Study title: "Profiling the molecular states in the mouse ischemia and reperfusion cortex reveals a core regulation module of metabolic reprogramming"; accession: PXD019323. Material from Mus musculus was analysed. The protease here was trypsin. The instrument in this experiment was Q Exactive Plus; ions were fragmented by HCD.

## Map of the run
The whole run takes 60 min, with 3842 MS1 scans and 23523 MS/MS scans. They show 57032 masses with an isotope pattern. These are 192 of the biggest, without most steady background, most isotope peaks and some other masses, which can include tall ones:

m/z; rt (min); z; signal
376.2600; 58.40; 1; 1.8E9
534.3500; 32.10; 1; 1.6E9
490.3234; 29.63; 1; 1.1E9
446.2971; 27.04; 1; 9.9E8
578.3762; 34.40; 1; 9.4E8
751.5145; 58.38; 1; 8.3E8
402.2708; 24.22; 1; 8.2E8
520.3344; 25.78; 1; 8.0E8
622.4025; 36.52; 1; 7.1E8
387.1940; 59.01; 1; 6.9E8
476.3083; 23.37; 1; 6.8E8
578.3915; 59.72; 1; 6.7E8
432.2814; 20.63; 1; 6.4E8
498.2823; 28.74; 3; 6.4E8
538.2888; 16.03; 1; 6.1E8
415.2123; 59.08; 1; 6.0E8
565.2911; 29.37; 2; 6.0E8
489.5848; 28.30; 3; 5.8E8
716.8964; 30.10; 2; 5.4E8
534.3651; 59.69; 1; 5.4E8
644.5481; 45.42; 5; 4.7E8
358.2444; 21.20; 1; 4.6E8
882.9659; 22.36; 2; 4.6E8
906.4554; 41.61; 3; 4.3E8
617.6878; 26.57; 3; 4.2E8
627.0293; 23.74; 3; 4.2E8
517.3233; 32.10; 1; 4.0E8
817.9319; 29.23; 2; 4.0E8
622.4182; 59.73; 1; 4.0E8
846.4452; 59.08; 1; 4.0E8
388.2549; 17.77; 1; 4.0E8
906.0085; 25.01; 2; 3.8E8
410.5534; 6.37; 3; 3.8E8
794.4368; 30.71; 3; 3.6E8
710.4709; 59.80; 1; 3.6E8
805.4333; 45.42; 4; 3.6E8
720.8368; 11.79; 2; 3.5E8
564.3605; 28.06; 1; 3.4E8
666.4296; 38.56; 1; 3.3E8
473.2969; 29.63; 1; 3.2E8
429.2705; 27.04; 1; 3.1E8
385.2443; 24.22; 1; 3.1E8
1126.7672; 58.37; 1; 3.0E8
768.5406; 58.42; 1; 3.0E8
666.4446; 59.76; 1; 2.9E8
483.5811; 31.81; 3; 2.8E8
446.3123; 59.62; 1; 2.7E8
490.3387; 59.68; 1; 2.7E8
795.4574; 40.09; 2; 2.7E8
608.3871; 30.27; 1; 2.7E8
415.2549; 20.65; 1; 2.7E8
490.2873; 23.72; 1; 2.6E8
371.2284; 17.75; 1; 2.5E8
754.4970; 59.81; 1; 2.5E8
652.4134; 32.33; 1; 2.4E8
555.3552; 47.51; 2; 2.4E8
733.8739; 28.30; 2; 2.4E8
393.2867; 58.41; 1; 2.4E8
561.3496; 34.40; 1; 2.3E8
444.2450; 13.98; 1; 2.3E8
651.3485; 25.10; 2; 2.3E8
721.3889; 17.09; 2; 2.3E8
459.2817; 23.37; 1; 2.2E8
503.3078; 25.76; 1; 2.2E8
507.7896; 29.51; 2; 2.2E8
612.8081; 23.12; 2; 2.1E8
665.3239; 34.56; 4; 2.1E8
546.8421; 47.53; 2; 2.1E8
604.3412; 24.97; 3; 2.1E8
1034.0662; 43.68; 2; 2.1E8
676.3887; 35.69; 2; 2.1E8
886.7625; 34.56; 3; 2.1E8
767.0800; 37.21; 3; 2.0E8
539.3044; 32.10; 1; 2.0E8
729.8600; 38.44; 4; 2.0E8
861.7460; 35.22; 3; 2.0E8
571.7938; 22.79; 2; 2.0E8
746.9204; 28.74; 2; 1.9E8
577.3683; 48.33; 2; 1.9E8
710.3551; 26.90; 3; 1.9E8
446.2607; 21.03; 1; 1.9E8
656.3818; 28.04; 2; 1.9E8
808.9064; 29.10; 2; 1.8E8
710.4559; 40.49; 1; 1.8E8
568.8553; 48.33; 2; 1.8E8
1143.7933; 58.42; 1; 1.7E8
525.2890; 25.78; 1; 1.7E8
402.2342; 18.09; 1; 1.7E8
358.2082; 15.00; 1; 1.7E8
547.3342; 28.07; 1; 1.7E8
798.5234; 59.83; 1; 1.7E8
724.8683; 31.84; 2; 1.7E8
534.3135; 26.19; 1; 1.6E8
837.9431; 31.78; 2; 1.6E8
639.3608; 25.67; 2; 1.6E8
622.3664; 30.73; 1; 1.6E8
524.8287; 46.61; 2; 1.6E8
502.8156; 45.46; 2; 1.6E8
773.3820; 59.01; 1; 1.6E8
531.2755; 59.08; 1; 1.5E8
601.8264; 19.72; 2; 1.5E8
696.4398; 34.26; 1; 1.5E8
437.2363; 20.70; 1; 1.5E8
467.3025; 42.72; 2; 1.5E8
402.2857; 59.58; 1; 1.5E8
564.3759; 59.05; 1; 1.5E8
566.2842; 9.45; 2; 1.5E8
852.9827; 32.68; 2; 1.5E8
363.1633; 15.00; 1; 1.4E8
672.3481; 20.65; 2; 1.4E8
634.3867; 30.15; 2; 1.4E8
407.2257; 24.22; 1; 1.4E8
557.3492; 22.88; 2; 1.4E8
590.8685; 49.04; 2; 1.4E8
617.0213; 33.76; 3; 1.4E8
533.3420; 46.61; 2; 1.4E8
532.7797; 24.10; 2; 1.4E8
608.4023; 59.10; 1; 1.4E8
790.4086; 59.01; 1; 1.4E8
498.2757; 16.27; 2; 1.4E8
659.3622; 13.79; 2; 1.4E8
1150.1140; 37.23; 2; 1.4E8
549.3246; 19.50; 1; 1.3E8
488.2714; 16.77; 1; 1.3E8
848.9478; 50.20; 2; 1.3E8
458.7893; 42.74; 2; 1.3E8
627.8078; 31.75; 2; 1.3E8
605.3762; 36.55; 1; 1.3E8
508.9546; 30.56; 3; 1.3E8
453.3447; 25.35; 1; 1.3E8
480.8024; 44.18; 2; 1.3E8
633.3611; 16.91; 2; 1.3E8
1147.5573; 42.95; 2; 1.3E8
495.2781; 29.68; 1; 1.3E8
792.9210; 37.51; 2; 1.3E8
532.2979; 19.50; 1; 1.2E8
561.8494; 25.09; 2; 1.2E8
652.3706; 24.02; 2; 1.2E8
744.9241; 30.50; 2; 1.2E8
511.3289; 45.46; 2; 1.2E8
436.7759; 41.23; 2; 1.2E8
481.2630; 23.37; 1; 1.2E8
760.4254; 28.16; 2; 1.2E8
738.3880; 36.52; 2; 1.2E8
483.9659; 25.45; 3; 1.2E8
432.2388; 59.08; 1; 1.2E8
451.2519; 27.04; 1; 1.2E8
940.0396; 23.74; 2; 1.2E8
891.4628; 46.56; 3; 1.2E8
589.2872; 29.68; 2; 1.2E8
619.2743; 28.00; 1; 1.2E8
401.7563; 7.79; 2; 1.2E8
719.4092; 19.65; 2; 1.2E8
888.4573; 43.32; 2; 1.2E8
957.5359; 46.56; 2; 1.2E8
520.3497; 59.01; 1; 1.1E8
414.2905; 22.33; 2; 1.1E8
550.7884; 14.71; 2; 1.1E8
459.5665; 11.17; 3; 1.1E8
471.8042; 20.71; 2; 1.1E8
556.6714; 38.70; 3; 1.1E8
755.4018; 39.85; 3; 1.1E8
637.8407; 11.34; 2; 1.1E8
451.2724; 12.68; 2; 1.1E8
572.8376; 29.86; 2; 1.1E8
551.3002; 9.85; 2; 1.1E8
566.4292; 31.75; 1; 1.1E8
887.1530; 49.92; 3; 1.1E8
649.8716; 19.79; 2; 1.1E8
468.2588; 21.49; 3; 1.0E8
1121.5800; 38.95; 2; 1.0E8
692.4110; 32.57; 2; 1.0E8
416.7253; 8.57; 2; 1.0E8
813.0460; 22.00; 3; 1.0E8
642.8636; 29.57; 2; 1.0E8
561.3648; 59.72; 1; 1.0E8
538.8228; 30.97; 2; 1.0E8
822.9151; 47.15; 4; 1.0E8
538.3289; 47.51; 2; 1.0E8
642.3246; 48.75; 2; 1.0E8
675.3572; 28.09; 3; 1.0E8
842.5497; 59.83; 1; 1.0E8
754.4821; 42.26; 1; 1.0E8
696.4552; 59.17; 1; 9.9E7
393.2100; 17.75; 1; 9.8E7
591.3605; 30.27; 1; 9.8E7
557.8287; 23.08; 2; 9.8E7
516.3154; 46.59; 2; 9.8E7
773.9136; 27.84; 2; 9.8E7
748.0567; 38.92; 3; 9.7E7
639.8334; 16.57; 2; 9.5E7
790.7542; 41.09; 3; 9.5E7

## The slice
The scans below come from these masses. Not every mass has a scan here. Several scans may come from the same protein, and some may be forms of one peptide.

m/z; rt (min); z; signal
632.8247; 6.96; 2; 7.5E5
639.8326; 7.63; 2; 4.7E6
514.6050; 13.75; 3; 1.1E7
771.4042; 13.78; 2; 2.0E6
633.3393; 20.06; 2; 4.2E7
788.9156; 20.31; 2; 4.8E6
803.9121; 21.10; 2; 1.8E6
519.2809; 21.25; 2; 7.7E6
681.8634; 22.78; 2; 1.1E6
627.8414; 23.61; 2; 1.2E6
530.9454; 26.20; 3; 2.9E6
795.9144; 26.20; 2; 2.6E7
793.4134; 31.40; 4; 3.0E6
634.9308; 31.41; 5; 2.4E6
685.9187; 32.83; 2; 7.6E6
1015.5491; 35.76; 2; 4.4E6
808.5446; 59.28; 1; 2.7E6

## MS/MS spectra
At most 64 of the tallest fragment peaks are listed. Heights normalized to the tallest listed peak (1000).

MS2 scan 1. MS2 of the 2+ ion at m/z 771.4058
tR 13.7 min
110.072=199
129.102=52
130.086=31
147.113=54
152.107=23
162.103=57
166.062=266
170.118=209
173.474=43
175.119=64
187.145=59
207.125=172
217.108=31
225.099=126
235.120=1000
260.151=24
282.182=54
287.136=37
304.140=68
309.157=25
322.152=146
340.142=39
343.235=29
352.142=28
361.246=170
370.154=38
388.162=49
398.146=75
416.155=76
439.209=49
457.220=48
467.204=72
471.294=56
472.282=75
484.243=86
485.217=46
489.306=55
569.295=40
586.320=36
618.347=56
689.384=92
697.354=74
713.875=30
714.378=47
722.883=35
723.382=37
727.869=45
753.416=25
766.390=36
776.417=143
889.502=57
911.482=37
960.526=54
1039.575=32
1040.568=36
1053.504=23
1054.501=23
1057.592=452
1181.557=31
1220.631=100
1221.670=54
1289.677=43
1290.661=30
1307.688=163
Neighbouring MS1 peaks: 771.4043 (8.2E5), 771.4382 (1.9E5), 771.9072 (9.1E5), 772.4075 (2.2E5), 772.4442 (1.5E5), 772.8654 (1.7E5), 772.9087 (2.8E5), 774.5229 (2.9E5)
Potential peptides: {"PHSYPALSAEQK(hib)K": "probable"}
Marked peaks: 110.072 = Imm-H, 129.102 = y1-H2O, 130.086 = y1-NH3, 147.113 = y1, 207.125 = a2, 217.108 = b2-H2O, 225.099 = HS internal, 235.120 = b2, 282.182 = PAL internal, 304.140 = b3-H2O, 322.152 = b3, 343.235 = y2-H2O, 361.246 = y2, 370.154 = HSY-H2O internal, 388.162 = HSY internal, 457.220 = a4, 467.204 = b4-H2O, 471.294 = y3-H2O, 472.282 = y3-NH3, 485.217 = b4, 489.306 = y3, 569.295 = PALSAE internal, 618.347 = y4, 689.384 = y5, 713.875 = y12-H2O++, 714.378 = y12-H2O++ M+1, 722.883 = y12++, 723.382 = y12++ M+1, 766.390 = b7, 776.417 = y6, 889.502 = y7, 1039.575 = y9-H2O, 1040.568 = y9-NH3, 1053.504 = b10, 1054.501 = b10 M+1, 1057.592 = y9, 1181.557 = b11, 1289.677 = y11-H2O, 1290.661 = y11-NH3, 1307.688 = y11

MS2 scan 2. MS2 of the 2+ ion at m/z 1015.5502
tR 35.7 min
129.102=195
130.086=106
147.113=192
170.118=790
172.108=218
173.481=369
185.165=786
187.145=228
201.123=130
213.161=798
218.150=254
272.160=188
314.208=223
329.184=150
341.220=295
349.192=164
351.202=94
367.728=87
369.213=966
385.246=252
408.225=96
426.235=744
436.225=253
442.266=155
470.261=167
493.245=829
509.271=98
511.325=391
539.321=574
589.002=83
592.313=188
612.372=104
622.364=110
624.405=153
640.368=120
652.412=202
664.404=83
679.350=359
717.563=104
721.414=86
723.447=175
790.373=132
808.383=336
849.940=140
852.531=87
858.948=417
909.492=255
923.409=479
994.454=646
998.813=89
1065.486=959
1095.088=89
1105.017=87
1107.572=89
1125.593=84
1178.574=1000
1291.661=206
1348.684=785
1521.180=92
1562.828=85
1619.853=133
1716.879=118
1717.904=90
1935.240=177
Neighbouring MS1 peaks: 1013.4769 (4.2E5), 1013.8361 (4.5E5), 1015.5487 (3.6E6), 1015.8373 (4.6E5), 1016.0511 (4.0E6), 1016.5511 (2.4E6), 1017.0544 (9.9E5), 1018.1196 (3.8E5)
Potential peptides: {"IVTPGK(hib)GILAADESVGSMAK": "probable"}
Marked peaks: 129.102 = y1-H2O, 130.086 = y1-NH3, 147.113 = y1, 185.165 = a2, 201.123 = y2-NH3, 213.161 = b2, 218.150 = y2, 272.160 = GK(hib) internal, 314.208 = b3, 329.184 = GK(hib)G internal, 349.192 = y3, 369.213 = PGK(hib) internal, 385.246 = K(hib)GI internal, 426.235 = PGK(hib)G internal, 436.225 = y4, 442.266 = GK(hib)GI internal, 470.261 = TPGK(hib) internal, 493.245 = y5, 539.321 = PGK(hib)GI internal, 592.313 = y6, 664.404 = b6-H2O, 679.350 = y7, 790.373 = y8-H2O, 808.383 = y8, 849.940 = y17-H2O++, 852.531 = b8, 858.948 = y17++, 923.409 = y9, 994.454 = y10, 1065.486 = y11, 1178.574 = y12, 1291.661 = y13, 1348.684 = y14, 1562.828 = y15, 1619.853 = y16, 1716.879 = y17

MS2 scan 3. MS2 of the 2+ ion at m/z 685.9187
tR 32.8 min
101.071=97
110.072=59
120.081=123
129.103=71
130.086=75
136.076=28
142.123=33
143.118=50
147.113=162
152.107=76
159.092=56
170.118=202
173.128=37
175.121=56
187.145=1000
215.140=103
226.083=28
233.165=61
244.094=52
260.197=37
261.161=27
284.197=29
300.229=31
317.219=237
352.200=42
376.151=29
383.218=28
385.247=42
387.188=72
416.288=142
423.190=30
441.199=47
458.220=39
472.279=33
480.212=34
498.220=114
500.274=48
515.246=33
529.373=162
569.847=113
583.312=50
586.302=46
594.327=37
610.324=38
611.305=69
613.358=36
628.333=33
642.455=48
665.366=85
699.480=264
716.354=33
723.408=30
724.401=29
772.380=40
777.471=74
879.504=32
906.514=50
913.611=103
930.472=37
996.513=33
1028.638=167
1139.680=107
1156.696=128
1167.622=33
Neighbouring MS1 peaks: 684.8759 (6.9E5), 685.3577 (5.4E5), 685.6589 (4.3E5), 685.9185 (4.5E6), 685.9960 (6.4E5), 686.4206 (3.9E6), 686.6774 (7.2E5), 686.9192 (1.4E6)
Potential peptides: {"TIQDK(hib)GILVGIK": "probable"}
Marked peaks: 101.071 = Imm-Q, 129.103 = y1-H2O, 130.086 = y1-NH3, 147.113 = y1, 187.145 = a2, 215.140 = b2, 244.094 = QD internal, 260.197 = y2, 284.197 = GIL internal, 317.219 = y3, 385.247 = K(hib)GI internal, 387.188 = DK(hib)G internal, 416.288 = y4, 441.199 = b4-NH3, 500.274 = DK(hib)GI internal, 515.246 = QDK(hib)G internal, 529.373 = y5, 569.847 = y10-H2O++, 642.455 = y6, 699.480 = y7, 913.611 = y8, 1028.638 = y9, 1139.680 = y10-NH3, 1156.696 = y10

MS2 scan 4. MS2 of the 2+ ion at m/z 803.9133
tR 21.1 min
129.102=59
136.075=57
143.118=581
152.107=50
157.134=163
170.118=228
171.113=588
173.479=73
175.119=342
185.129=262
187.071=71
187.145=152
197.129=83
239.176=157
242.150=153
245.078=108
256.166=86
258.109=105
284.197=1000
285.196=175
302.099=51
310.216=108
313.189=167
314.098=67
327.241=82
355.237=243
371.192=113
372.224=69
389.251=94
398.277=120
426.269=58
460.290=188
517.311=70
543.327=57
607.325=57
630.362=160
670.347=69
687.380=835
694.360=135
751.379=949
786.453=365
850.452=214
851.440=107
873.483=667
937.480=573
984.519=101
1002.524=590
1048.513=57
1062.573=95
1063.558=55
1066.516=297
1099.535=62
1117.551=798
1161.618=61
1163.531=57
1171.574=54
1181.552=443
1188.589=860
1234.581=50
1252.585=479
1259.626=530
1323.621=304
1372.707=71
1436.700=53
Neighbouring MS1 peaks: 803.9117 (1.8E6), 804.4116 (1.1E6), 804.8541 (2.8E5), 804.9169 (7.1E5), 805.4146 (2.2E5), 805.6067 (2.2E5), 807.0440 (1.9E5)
Potential peptides: {"GILAADESVGSM(ox)AK(hib)R": "probable"}
Marked peaks: 143.118 = a2, 157.134 = LA-CO internal, 171.113 = b2, 175.119 = y1, 185.129 = LA internal, 187.071 = AD internal, 245.078 = DE internal, 256.166 = LAA internal, 258.109 = AAD internal, 284.197 = b3, 327.241 = a4, 355.237 = b4, 371.192 = LAAD internal, 372.224 = y2-NH3, 389.251 = y2, 398.277 = a5, 426.269 = b5, 460.290 = y3, 543.327 = y4-CH4SO, 607.325 = y4, 630.362 = y5-CH4SO, 670.347 = b7, 687.380 = y6-CH4SO, 694.360 = y5, 751.379 = y6, 786.453 = y7-CH4SO, 850.452 = y7, 873.483 = y8-CH4SO, 937.480 = y8, 1002.524 = y9-CH4SO, 1048.513 = y9-H2O, 1066.516 = y9, 1117.551 = y10-CH4SO, 1163.531 = y10-H2O, 1181.552 = y10, 1188.589 = y11-CH4SO, 1234.581 = y11-H2O, 1252.585 = y11, 1259.626 = y12-CH4SO, 1323.621 = y12, 1372.707 = y13-CH4SO, 1436.700 = y13

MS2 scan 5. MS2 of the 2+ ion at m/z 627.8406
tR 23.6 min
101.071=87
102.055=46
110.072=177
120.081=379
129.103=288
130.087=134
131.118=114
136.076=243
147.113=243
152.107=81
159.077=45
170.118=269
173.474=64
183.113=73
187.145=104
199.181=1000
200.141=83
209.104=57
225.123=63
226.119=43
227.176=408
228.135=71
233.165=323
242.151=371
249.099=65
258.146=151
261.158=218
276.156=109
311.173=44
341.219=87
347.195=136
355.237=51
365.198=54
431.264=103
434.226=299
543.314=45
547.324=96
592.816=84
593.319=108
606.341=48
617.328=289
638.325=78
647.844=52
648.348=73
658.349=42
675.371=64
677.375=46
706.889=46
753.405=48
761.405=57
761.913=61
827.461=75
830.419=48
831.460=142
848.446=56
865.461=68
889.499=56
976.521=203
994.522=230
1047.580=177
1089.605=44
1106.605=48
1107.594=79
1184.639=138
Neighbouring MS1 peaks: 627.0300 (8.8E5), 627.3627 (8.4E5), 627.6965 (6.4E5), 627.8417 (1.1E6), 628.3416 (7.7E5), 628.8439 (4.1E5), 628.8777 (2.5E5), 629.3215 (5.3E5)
Potential peptides: {"FLYK(hib)GEGLNK": "probable"}
Marked peaks: 102.055 = Imm-E, 120.081 = Imm-F, 129.103 = y1-H2O, 130.087 = y1-NH3, 136.076 = Imm-Y, 147.113 = y1, 233.165 = a2, 261.158 = b2, 431.264 = y4, 617.328 = y6, 677.375 = b5-H2O, 831.460 = y7, 976.521 = b8-H2O, 994.522 = b8, 1089.605 = y9-H2O, 1107.594 = y9

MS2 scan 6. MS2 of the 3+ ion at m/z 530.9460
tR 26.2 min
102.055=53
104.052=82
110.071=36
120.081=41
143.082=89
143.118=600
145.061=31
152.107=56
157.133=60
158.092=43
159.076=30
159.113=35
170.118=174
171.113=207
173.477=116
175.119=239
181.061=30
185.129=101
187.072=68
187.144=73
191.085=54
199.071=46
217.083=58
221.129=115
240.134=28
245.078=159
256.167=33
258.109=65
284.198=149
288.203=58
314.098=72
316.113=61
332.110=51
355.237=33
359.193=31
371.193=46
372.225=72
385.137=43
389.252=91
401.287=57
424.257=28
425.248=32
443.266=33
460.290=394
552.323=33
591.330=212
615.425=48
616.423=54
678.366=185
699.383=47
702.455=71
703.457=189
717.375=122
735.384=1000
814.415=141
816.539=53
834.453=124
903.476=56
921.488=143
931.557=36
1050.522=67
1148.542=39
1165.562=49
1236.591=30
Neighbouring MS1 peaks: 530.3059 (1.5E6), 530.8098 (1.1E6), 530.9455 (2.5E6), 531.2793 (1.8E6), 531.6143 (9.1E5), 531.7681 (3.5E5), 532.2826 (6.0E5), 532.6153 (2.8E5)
Compared with scan 4, this peptide measures about 16.00 Da lighter. Recurring here: scan 4's b2, b3, b4, y1, y2 and y3. Moved by the same mass: that scan's y4 to 591.330, y5 to 678.366, y6 to 735.384, y7 to 834.453, y8 to 921.488.
Potential peptides: {"GILAADESVGSMAK(hib)R": "probable"}
Marked peaks: 102.055 = Imm-E, 104.052 = Imm-M, 143.082 = AA internal, 143.118 = a2, 145.061 = GS internal, 157.133 = LA-CO internal, 158.092 = y1-NH3, 159.076 = AD-CO internal, 171.113 = b2, 175.119 = y1, 185.129 = LA internal, 187.072 = AD internal, 199.071 = ES-H2O internal, 217.083 = ES internal, 245.078 = DE internal, 256.167 = LAA internal, 258.109 = AAD internal, 284.198 = b3, 314.098 = DES-H2O internal, 316.113 = ADE internal, 332.110 = DES internal, 355.237 = b4, 359.193 = y6-H2O++, 371.193 = LAAD internal, 372.225 = y2-NH3, 389.252 = y2, 443.266 = y3-NH3, 460.290 = y3, 591.330 = y4, 678.366 = y5, 717.375 = y6-H2O, 735.384 = y6, 834.453 = y7, 903.476 = y8-H2O, 921.488 = y8, 1050.522 = y9, 1148.542 = y10-NH3, 1165.562 = y10, 1236.591 = y11

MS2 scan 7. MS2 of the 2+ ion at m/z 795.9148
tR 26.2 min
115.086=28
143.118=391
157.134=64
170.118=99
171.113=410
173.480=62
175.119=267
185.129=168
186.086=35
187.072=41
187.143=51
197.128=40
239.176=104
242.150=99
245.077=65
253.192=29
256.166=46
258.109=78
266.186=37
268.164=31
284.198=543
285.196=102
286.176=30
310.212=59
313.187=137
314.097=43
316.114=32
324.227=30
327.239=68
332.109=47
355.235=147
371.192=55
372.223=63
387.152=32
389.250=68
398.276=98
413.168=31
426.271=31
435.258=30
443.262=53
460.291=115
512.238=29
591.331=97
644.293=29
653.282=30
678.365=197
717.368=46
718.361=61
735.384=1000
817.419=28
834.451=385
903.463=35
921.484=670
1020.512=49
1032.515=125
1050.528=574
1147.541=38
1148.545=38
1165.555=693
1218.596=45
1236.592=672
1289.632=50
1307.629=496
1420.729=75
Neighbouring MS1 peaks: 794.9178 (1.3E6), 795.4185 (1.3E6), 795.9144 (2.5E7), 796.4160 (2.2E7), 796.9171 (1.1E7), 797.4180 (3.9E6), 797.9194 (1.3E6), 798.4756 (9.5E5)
Same neutral mass as scan 6, at another charge and at about the same time. Shared peaks include that scan's y4, y5, y6, y7, y8, y9, y10 and y11.
Potential peptides: {"GILAADESVGSMAK(hib)R": "probable"}
Marked peaks: 143.118 = a2, 157.134 = LA-CO internal, 171.113 = b2, 175.119 = y1, 185.129 = LA internal, 187.072 = AD internal, 245.077 = DE internal, 256.166 = LAA internal, 258.109 = AAD internal, 266.186 = b3-H2O, 284.198 = b3, 286.176 = AK(hib) internal, 314.097 = DES-H2O internal, 316.114 = ADE internal, 327.239 = a4, 332.109 = DES internal, 355.235 = b4, 371.192 = LAAD internal, 372.223 = y2-NH3, 387.152 = AADE internal, 389.250 = y2, 398.276 = a5, 426.271 = b5, 443.262 = y3-NH3, 460.291 = y3, 591.331 = y4, 678.365 = y5, 717.368 = y6-H2O, 718.361 = y6-NH3, 735.384 = y6, 817.419 = y7-NH3, 834.451 = y7, 921.484 = y8, 1032.515 = y9-H2O, 1050.528 = y9, 1147.541 = y10-H2O, 1148.545 = y10-H2O M+1, 1165.555 = y10, 1236.592 = y11, 1307.629 = y12

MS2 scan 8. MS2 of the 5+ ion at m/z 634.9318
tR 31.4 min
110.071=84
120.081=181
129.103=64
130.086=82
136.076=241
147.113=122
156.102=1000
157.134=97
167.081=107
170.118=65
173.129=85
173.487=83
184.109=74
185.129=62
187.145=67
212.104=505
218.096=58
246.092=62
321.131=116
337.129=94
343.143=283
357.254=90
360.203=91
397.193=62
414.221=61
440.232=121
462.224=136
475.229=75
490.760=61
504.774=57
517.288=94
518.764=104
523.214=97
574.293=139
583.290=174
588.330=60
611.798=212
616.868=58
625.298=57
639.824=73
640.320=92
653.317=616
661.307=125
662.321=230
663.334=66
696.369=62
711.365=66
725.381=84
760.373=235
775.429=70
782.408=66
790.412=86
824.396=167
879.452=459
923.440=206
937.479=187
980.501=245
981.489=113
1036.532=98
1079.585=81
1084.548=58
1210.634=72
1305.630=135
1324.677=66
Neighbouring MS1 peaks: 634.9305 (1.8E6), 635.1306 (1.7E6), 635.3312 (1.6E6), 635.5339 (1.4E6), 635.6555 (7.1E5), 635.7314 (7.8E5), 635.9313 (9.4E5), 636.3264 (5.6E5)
Potential peptides: {"ALSDHHVYLEGTLLK(lac)PNMVTPGHAC(cam)PIK": "probable"}
Marked peaks: 110.071 = Imm-H, 129.103 = y1-H2O, 130.086 = y1-NH3, 136.076 = Imm-Y, 147.113 = y1, 157.134 = a2, 184.109 = PN-CO internal, 185.129 = b2, 212.104 = PN internal, 218.096 = NM-CO internal, 246.092 = NM internal, 343.143 = PNM internal, 357.254 = y3, 440.232 = y8++, 462.224 = b8++, 490.760 = y9++, 517.288 = y4, 518.764 = b9++, 523.214 = PGHAC(cam) internal, 574.293 = b10-H2O++, 583.290 = b10++, 588.330 = y5, 611.798 = b11++, 640.320 = PNMVTP internal, 653.317 = b12-H2O++, 661.307 = b6, 662.321 = b12++, 711.365 = y13++, 725.381 = y6, 760.373 = b7, 782.408 = y7, 879.452 = y8, 923.440 = b8, 980.501 = y9, 1036.532 = b9, 1079.585 = y10, 1210.634 = y11, 1305.630 = b12-H2O, 1324.677 = y12

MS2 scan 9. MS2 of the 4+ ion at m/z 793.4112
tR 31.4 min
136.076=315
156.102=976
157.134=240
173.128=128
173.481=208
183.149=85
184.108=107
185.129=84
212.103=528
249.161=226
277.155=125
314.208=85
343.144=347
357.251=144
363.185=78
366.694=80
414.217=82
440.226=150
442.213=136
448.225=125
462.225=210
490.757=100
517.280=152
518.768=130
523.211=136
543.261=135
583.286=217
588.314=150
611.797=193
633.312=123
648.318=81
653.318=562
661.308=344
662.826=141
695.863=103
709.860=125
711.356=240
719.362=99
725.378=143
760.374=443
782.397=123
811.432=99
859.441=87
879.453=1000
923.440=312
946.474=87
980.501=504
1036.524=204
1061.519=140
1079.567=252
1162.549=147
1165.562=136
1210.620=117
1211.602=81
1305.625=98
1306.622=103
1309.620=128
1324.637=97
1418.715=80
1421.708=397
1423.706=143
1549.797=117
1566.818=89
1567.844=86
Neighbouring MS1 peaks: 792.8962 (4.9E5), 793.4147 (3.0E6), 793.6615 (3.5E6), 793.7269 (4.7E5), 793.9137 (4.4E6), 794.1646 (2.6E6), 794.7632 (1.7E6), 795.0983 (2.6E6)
The same neutral mass as scan 8, in a different charge state and at about the same time. Recurring here: that scan's y7, y8, y8++, y9, y9++, y10, y11 and y13++.
Potential peptides: {"ALSDHHVYLEGTLLK(lac)PNMVTPGHAC(cam)PIK": "probable"}
Marked peaks: 136.076 = Imm-Y, 157.134 = a2, 184.108 = PN-CO internal, 185.129 = b2, 212.103 = PN internal, 249.161 = YL-CO internal, 277.155 = YL internal, 314.208 = LK(lac) internal, 343.144 = PNM internal, 357.251 = y3, 363.185 = y6++, 440.226 = y8++, 442.213 = PNMV internal, 462.225 = b8++, 490.757 = y9++, 517.280 = y4, 518.768 = b9++, 523.211 = PGHAC(cam) internal, 543.261 = K(lac)PNM internal, 583.286 = b10++, 588.314 = y5, 611.797 = b11++, 633.312 = a6, 653.318 = b12-H2O++, 661.308 = b6, 662.826 = y12++, 709.860 = b13-H2O++, 711.356 = y13++, 725.378 = y6, 760.374 = b7, 782.397 = y7, 859.441 = y15-NH3++, 879.453 = y8, 923.440 = b8, 980.501 = y9, 1036.524 = b9, 1079.567 = y10, 1165.562 = b10, 1210.620 = y11, 1305.625 = b12-H2O, 1306.622 = y12-H2O, 1324.637 = y12, 1418.715 = b13-H2O, 1421.708 = y13, 1549.797 = b14

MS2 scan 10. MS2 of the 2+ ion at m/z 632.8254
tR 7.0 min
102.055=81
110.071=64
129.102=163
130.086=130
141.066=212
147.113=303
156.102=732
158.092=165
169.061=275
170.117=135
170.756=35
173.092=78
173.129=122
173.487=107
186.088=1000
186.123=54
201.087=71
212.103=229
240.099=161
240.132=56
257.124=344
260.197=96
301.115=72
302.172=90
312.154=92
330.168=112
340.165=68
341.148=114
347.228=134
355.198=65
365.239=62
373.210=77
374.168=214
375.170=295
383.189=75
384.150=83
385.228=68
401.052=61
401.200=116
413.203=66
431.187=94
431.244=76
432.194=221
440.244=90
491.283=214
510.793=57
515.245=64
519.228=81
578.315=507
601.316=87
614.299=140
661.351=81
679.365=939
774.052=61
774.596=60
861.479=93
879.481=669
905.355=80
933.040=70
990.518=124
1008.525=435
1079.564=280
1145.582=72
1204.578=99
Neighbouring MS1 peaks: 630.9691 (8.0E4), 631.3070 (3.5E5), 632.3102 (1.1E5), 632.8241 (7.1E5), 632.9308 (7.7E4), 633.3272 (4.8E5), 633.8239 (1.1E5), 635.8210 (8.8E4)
Potential peptides: {"ANAEK(lac)TSGSSIK": "probable"}
Marked peaks: 102.055 = Imm-E, 129.102 = y1-H2O, 130.086 = y1-NH3, 147.113 = y1, 158.092 = a2, 169.061 = b2-NH3, 173.092 = AE-CO internal, 186.088 = b2, 201.087 = AE internal, 240.099 = b3-NH3, 257.124 = b3, 260.197 = y2, 302.172 = K(lac)T internal, 312.154 = EK(lac)-H2O internal, 330.168 = EK(lac) internal, 347.228 = y3, 440.244 = y8++, 491.283 = y5, 515.245 = NAEK(lac) internal, 578.315 = y6, 661.351 = y7-H2O, 679.365 = y7, 879.481 = y8, 990.518 = y9-H2O, 1008.525 = y9, 1079.564 = y10

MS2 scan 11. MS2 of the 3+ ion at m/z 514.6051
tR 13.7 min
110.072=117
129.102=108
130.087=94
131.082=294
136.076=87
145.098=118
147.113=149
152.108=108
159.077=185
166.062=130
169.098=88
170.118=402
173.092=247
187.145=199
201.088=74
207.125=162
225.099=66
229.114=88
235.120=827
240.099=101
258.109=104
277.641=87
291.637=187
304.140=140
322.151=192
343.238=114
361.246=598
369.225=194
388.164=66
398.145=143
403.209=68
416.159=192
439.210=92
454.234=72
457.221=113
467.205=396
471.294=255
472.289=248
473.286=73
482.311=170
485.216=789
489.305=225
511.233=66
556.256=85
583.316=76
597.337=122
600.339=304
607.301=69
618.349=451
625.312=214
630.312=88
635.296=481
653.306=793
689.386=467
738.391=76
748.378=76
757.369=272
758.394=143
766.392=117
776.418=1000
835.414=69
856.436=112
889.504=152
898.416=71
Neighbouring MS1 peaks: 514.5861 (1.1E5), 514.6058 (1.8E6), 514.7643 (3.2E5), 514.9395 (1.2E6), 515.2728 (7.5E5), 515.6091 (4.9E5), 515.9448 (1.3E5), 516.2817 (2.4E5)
Same neutral mass as scan 1, in a different charge state and at about the same time. The peaks in common include that scan's b7, y1, y2, y3, y4, y5, y6 and y7.
Potential peptides: {"PHSYPALSAEQK(hib)K": "probable"}
Marked peaks: 110.072 = Imm-H, 129.102 = y1-H2O, 130.087 = y1-NH3, 131.082 = SA-CO internal, 136.076 = Imm-Y, 147.113 = y1, 159.077 = SA internal, 169.098 = PA internal, 173.092 = AE-CO internal, 201.088 = AE internal, 207.125 = a2, 225.099 = HS internal, 235.120 = b2, 240.099 = EQ-H2O internal, 258.109 = EQ internal, 291.637 = b5++, 304.140 = b3-H2O, 322.151 = b3, 343.238 = y2-H2O, 361.246 = y2, 388.164 = HSY internal, 457.221 = a4, 467.205 = b4-H2O, 471.294 = y3-H2O, 485.216 = b4, 489.305 = y3, 600.339 = y4-H2O, 618.349 = y4, 625.312 = a6, 635.296 = b6-H2O, 653.306 = b6, 689.386 = y5, 738.391 = a7, 748.378 = b7-H2O, 766.392 = b7, 776.418 = y6, 835.414 = b8-H2O, 889.504 = y7

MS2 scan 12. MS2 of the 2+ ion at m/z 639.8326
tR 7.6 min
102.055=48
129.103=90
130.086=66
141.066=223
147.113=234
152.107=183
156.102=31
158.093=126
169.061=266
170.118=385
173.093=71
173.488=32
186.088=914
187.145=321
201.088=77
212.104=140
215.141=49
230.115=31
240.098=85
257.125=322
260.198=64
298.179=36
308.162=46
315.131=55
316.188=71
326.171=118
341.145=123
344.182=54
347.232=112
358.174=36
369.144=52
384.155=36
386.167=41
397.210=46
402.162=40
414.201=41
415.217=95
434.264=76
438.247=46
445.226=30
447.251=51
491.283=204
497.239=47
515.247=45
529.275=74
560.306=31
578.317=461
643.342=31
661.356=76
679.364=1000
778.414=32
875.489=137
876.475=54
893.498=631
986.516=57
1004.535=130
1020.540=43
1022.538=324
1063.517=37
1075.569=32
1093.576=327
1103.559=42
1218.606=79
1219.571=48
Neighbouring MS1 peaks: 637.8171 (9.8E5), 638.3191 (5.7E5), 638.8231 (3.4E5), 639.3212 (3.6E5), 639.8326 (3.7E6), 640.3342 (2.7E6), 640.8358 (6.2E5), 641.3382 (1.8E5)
Compared with scan 10, this peptide measures about 14.01 Da heavier. The peaks in common include scan 10's b2, b3, y1, y2, y3, y5, y6 and y7. Shifted by that mass, divided by the ion's charge: scan 10's y8 to 893.498, y8++ to 447.251, y9 to 1022.538, y10 to 1093.576.
Potential peptides: {"ANAEK(hib)TSGSSIK": "probable"}
Marked peaks: 102.055 = Imm-E, 129.103 = y1-H2O, 130.086 = y1-NH3, 147.113 = y1, 158.093 = a2, 169.061 = b2-NH3, 173.093 = AE-CO internal, 186.088 = b2, 201.088 = AE internal, 240.098 = b3-NH3, 257.125 = b3, 260.198 = y2, 298.179 = K(hib)T-H2O internal, 315.131 = NAE internal, 316.188 = K(hib)T internal, 326.171 = EK(hib)-H2O internal, 344.182 = EK(hib) internal, 347.232 = y3, 358.174 = a4, 369.144 = b4-NH3, 386.167 = b4, 397.210 = AEK(hib)-H2O internal, 414.201 = b8-H2O++, 415.217 = AEK(hib) internal, 434.264 = y4, 438.247 = y8-H2O++, 447.251 = y8++, 491.283 = y5, 560.306 = y6-H2O, 578.317 = y6, 661.356 = y7-H2O, 679.364 = y7, 875.489 = y8-H2O, 876.475 = y8-NH3, 893.498 = y8, 1004.535 = y9-H2O, 1022.538 = y9, 1075.569 = y10-H2O, 1093.576 = y10

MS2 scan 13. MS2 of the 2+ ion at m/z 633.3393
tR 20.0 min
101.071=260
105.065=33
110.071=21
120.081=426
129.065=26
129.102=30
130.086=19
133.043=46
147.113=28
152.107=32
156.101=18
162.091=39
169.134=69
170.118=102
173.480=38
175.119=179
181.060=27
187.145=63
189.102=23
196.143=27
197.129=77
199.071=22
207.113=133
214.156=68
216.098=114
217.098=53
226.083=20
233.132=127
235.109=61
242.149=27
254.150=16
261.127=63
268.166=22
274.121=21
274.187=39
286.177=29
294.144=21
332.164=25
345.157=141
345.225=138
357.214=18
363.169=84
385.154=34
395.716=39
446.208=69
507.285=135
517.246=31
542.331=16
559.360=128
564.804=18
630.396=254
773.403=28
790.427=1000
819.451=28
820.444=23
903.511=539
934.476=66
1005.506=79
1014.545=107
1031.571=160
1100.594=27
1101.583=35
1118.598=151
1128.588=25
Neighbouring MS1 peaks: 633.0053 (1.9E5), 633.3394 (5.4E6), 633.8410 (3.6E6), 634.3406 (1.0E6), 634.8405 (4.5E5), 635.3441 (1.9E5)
Potential peptides: {"FSQIC(cam)AK(hib)AVR": "probable"}
Marked peaks: 101.071 = Imm-Q, 120.081 = Imm-F, 133.043 = Imm-C(cam), 175.119 = y1, 207.113 = a2, 214.156 = QI-CO internal, 216.098 = SQ internal, 217.098 = b2-H2O, 235.109 = b2, 242.149 = QI internal, 274.121 = IC(cam) internal, 274.187 = y2, 286.177 = AK(hib) internal, 345.157 = b3-H2O, 345.225 = y3, 357.214 = AK(hib)A internal, 363.169 = b3, 395.716 = y6++, 446.208 = C(cam)AK(hib) internal, 517.246 = C(cam)AK(hib)A internal, 542.331 = y4-NH3, 559.360 = y4, 630.396 = y5, 773.403 = y6-NH3, 790.427 = y6, 903.511 = y7, 1014.545 = y8-NH3, 1031.571 = y8, 1100.594 = y9-H2O, 1101.583 = y9-NH3, 1118.598 = y9

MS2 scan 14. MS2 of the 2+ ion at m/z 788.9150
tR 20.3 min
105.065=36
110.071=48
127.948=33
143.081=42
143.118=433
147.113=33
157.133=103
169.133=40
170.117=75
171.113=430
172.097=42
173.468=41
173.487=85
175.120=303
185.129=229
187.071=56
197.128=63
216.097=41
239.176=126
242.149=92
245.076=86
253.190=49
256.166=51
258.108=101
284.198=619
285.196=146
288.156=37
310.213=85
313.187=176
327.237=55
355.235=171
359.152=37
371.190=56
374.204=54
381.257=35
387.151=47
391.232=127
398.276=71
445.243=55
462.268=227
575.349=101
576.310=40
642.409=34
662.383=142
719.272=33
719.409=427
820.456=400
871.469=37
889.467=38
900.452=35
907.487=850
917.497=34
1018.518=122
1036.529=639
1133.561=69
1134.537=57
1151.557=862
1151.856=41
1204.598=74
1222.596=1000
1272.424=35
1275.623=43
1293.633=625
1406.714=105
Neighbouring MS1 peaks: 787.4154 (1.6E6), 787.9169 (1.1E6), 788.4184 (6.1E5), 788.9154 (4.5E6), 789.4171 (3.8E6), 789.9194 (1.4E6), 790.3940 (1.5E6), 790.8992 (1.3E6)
Potential peptides: {"GILAADESVGSMAK(lac)R": "uncertain"}
Marked peaks: 143.118 = a2, 171.113 = b2, 175.120 = y1, 185.129 = LA internal, 284.198 = b3, 355.235 = b4, 445.243 = y8-H2O++, 820.456 = y7, 889.467 = y8-H2O, 907.487 = y8, 1018.518 = y9-H2O, 1036.529 = y9, 1133.561 = y10-H2O, 1134.537 = y10-NH3, 1151.557 = y10, 1204.598 = y11-H2O, 1222.596 = y11, 1275.623 = y12-H2O, 1293.633 = y12, 1406.714 = y13

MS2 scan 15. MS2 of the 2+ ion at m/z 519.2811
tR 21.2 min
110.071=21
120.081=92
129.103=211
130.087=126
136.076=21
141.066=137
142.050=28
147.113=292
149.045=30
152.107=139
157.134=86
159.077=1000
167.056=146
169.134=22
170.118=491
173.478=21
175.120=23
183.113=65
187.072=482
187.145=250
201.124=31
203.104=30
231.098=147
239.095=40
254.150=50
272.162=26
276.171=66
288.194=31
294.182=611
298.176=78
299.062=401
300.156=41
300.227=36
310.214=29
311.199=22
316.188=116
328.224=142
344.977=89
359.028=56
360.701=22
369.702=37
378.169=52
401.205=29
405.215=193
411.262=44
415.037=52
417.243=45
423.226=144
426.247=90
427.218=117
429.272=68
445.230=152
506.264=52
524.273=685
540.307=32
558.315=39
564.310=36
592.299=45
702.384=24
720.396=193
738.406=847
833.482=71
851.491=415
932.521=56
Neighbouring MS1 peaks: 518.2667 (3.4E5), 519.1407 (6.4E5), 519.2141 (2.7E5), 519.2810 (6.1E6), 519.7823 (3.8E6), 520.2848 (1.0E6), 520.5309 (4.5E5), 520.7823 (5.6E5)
Potential peptides: {"DALK(hib)TEFK": "probable"}
Marked peaks: 120.081 = Imm-F, 129.103 = y1-H2O, 130.087 = y1-NH3, 147.113 = y1, 159.077 = a2, 187.072 = b2, 203.104 = TE-CO internal, 231.098 = TE internal, 272.162 = a3, 276.171 = y2-H2O, 288.194 = K(hib)T-CO internal, 294.182 = y2, 298.176 = K(hib)T-H2O internal, 300.156 = b3, 300.227 = LK(hib)-CO internal, 316.188 = K(hib)T internal, 328.224 = LK(hib) internal, 360.701 = y5-H2O++, 369.702 = y5++, 378.169 = TEF internal, 405.215 = y3-H2O, 411.262 = LK(hib)T-H2O internal, 417.243 = y6-H2O++, 423.226 = y3, 426.247 = y6++, 427.218 = K(hib)TE-H2O internal, 429.272 = LK(hib)T internal, 445.230 = K(hib)TE internal, 506.264 = y4-H2O, 524.273 = y4, 558.315 = LK(hib)TE internal, 592.299 = K(hib)TEF internal, 720.396 = y5-H2O, 738.406 = y5, 833.482 = y6-H2O, 851.491 = y6

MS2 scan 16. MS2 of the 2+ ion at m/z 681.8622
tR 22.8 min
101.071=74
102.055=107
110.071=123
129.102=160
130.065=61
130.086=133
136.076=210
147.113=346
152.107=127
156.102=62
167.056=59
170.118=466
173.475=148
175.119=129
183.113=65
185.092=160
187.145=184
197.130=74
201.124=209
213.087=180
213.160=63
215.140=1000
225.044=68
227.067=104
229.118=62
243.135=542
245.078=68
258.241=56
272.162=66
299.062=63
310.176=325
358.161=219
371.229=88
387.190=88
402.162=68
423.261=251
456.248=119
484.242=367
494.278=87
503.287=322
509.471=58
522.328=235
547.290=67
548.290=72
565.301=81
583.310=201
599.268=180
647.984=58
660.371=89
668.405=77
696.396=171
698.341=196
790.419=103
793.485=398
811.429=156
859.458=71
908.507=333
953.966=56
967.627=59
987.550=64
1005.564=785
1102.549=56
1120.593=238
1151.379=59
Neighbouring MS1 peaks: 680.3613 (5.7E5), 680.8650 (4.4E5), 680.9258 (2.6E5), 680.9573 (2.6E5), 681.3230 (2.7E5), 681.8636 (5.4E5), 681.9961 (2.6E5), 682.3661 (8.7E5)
Potential peptides: {"LEDPDGK(hib)VLYK": "probable"}
Marked peaks: 102.055 = Imm-E, 129.102 = y1-H2O, 130.086 = y1-NH3, 136.076 = Imm-Y, 147.113 = y1, 185.092 = DP-CO internal, 213.087 = DP internal, 213.160 = VL internal, 215.140 = a2, 227.067 = ED-H2O internal, 243.135 = b2, 245.078 = ED internal, 272.162 = GK(hib) internal, 310.176 = y2, 358.161 = b3, 371.229 = GK(hib)V internal, 387.190 = DGK(hib) internal, 423.261 = y3, 484.242 = PDGK(hib) internal, 494.278 = y8-H2O++, 503.287 = y8++, 522.328 = y4, 583.310 = PDGK(hib)V internal, 696.396 = PDGK(hib)VL internal, 793.485 = y6, 908.507 = y7, 987.550 = y8-H2O, 1005.564 = y8, 1120.593 = y9

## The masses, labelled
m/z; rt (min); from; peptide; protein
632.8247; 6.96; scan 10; ANAEK(lac)TSGSSIK; Atp5f1e
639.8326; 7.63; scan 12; ANAEK(hib)TSGSSIK; Atp5f1e
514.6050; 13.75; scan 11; PHSYPALSAEQK(hib)K; Aldoc
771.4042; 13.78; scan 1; PHSYPALSAEQK(hib)K; Aldoc
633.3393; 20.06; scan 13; FSQIC(cam)AK(hib)AVR; Atp5f1e
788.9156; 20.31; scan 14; GILAADESVGSMAK(lac)R (only a guess); Aldoc, if the peptide is right
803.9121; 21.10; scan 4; GILAADESVGSM(ox)AK(hib)R; Aldoc
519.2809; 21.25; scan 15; DALK(hib)TEFK; Atp5f1e
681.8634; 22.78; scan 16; LEDPDGK(hib)VLYK; Tmed7
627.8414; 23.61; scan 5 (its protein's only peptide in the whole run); FLYK(hib)GEGLNK; Cyth1 (or a close relative) (rests on one peptide)
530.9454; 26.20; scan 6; GILAADESVGSMAK(hib)R; Aldoc
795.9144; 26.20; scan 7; GILAADESVGSMAK(hib)R; Aldoc
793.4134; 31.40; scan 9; ALSDHHVYLEGTLLK(lac)PNMVTPGHAC(cam)PIK; Aldoc
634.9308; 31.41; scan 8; ALSDHHVYLEGTLLK(lac)PNMVTPGHAC(cam)PIK; Aldoc
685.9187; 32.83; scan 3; TIQDK(hib)GILVGIK; Aldoc
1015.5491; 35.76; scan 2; IVTPGK(hib)GILAADESVGSMAK; Aldoc
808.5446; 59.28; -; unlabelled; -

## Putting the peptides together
- Scans 1, 2, 3, 4, 6, 7, 8, 9 and 11: 5 peptides of Fructose-bisphosphate aldolase C (Aldoc, P05063). These scans cover residues 2-14, 23-43, 97-108 and 216-243 of its 363 residues. Scan 14 may belong here too.
- Scans 10, 12, 13 and 15: 3 peptides of ATP synthase F(1) complex subunit epsilon, mitochondrial (Atp5f1e, P56382). These scans cover residues 15-44 of its 52 residues.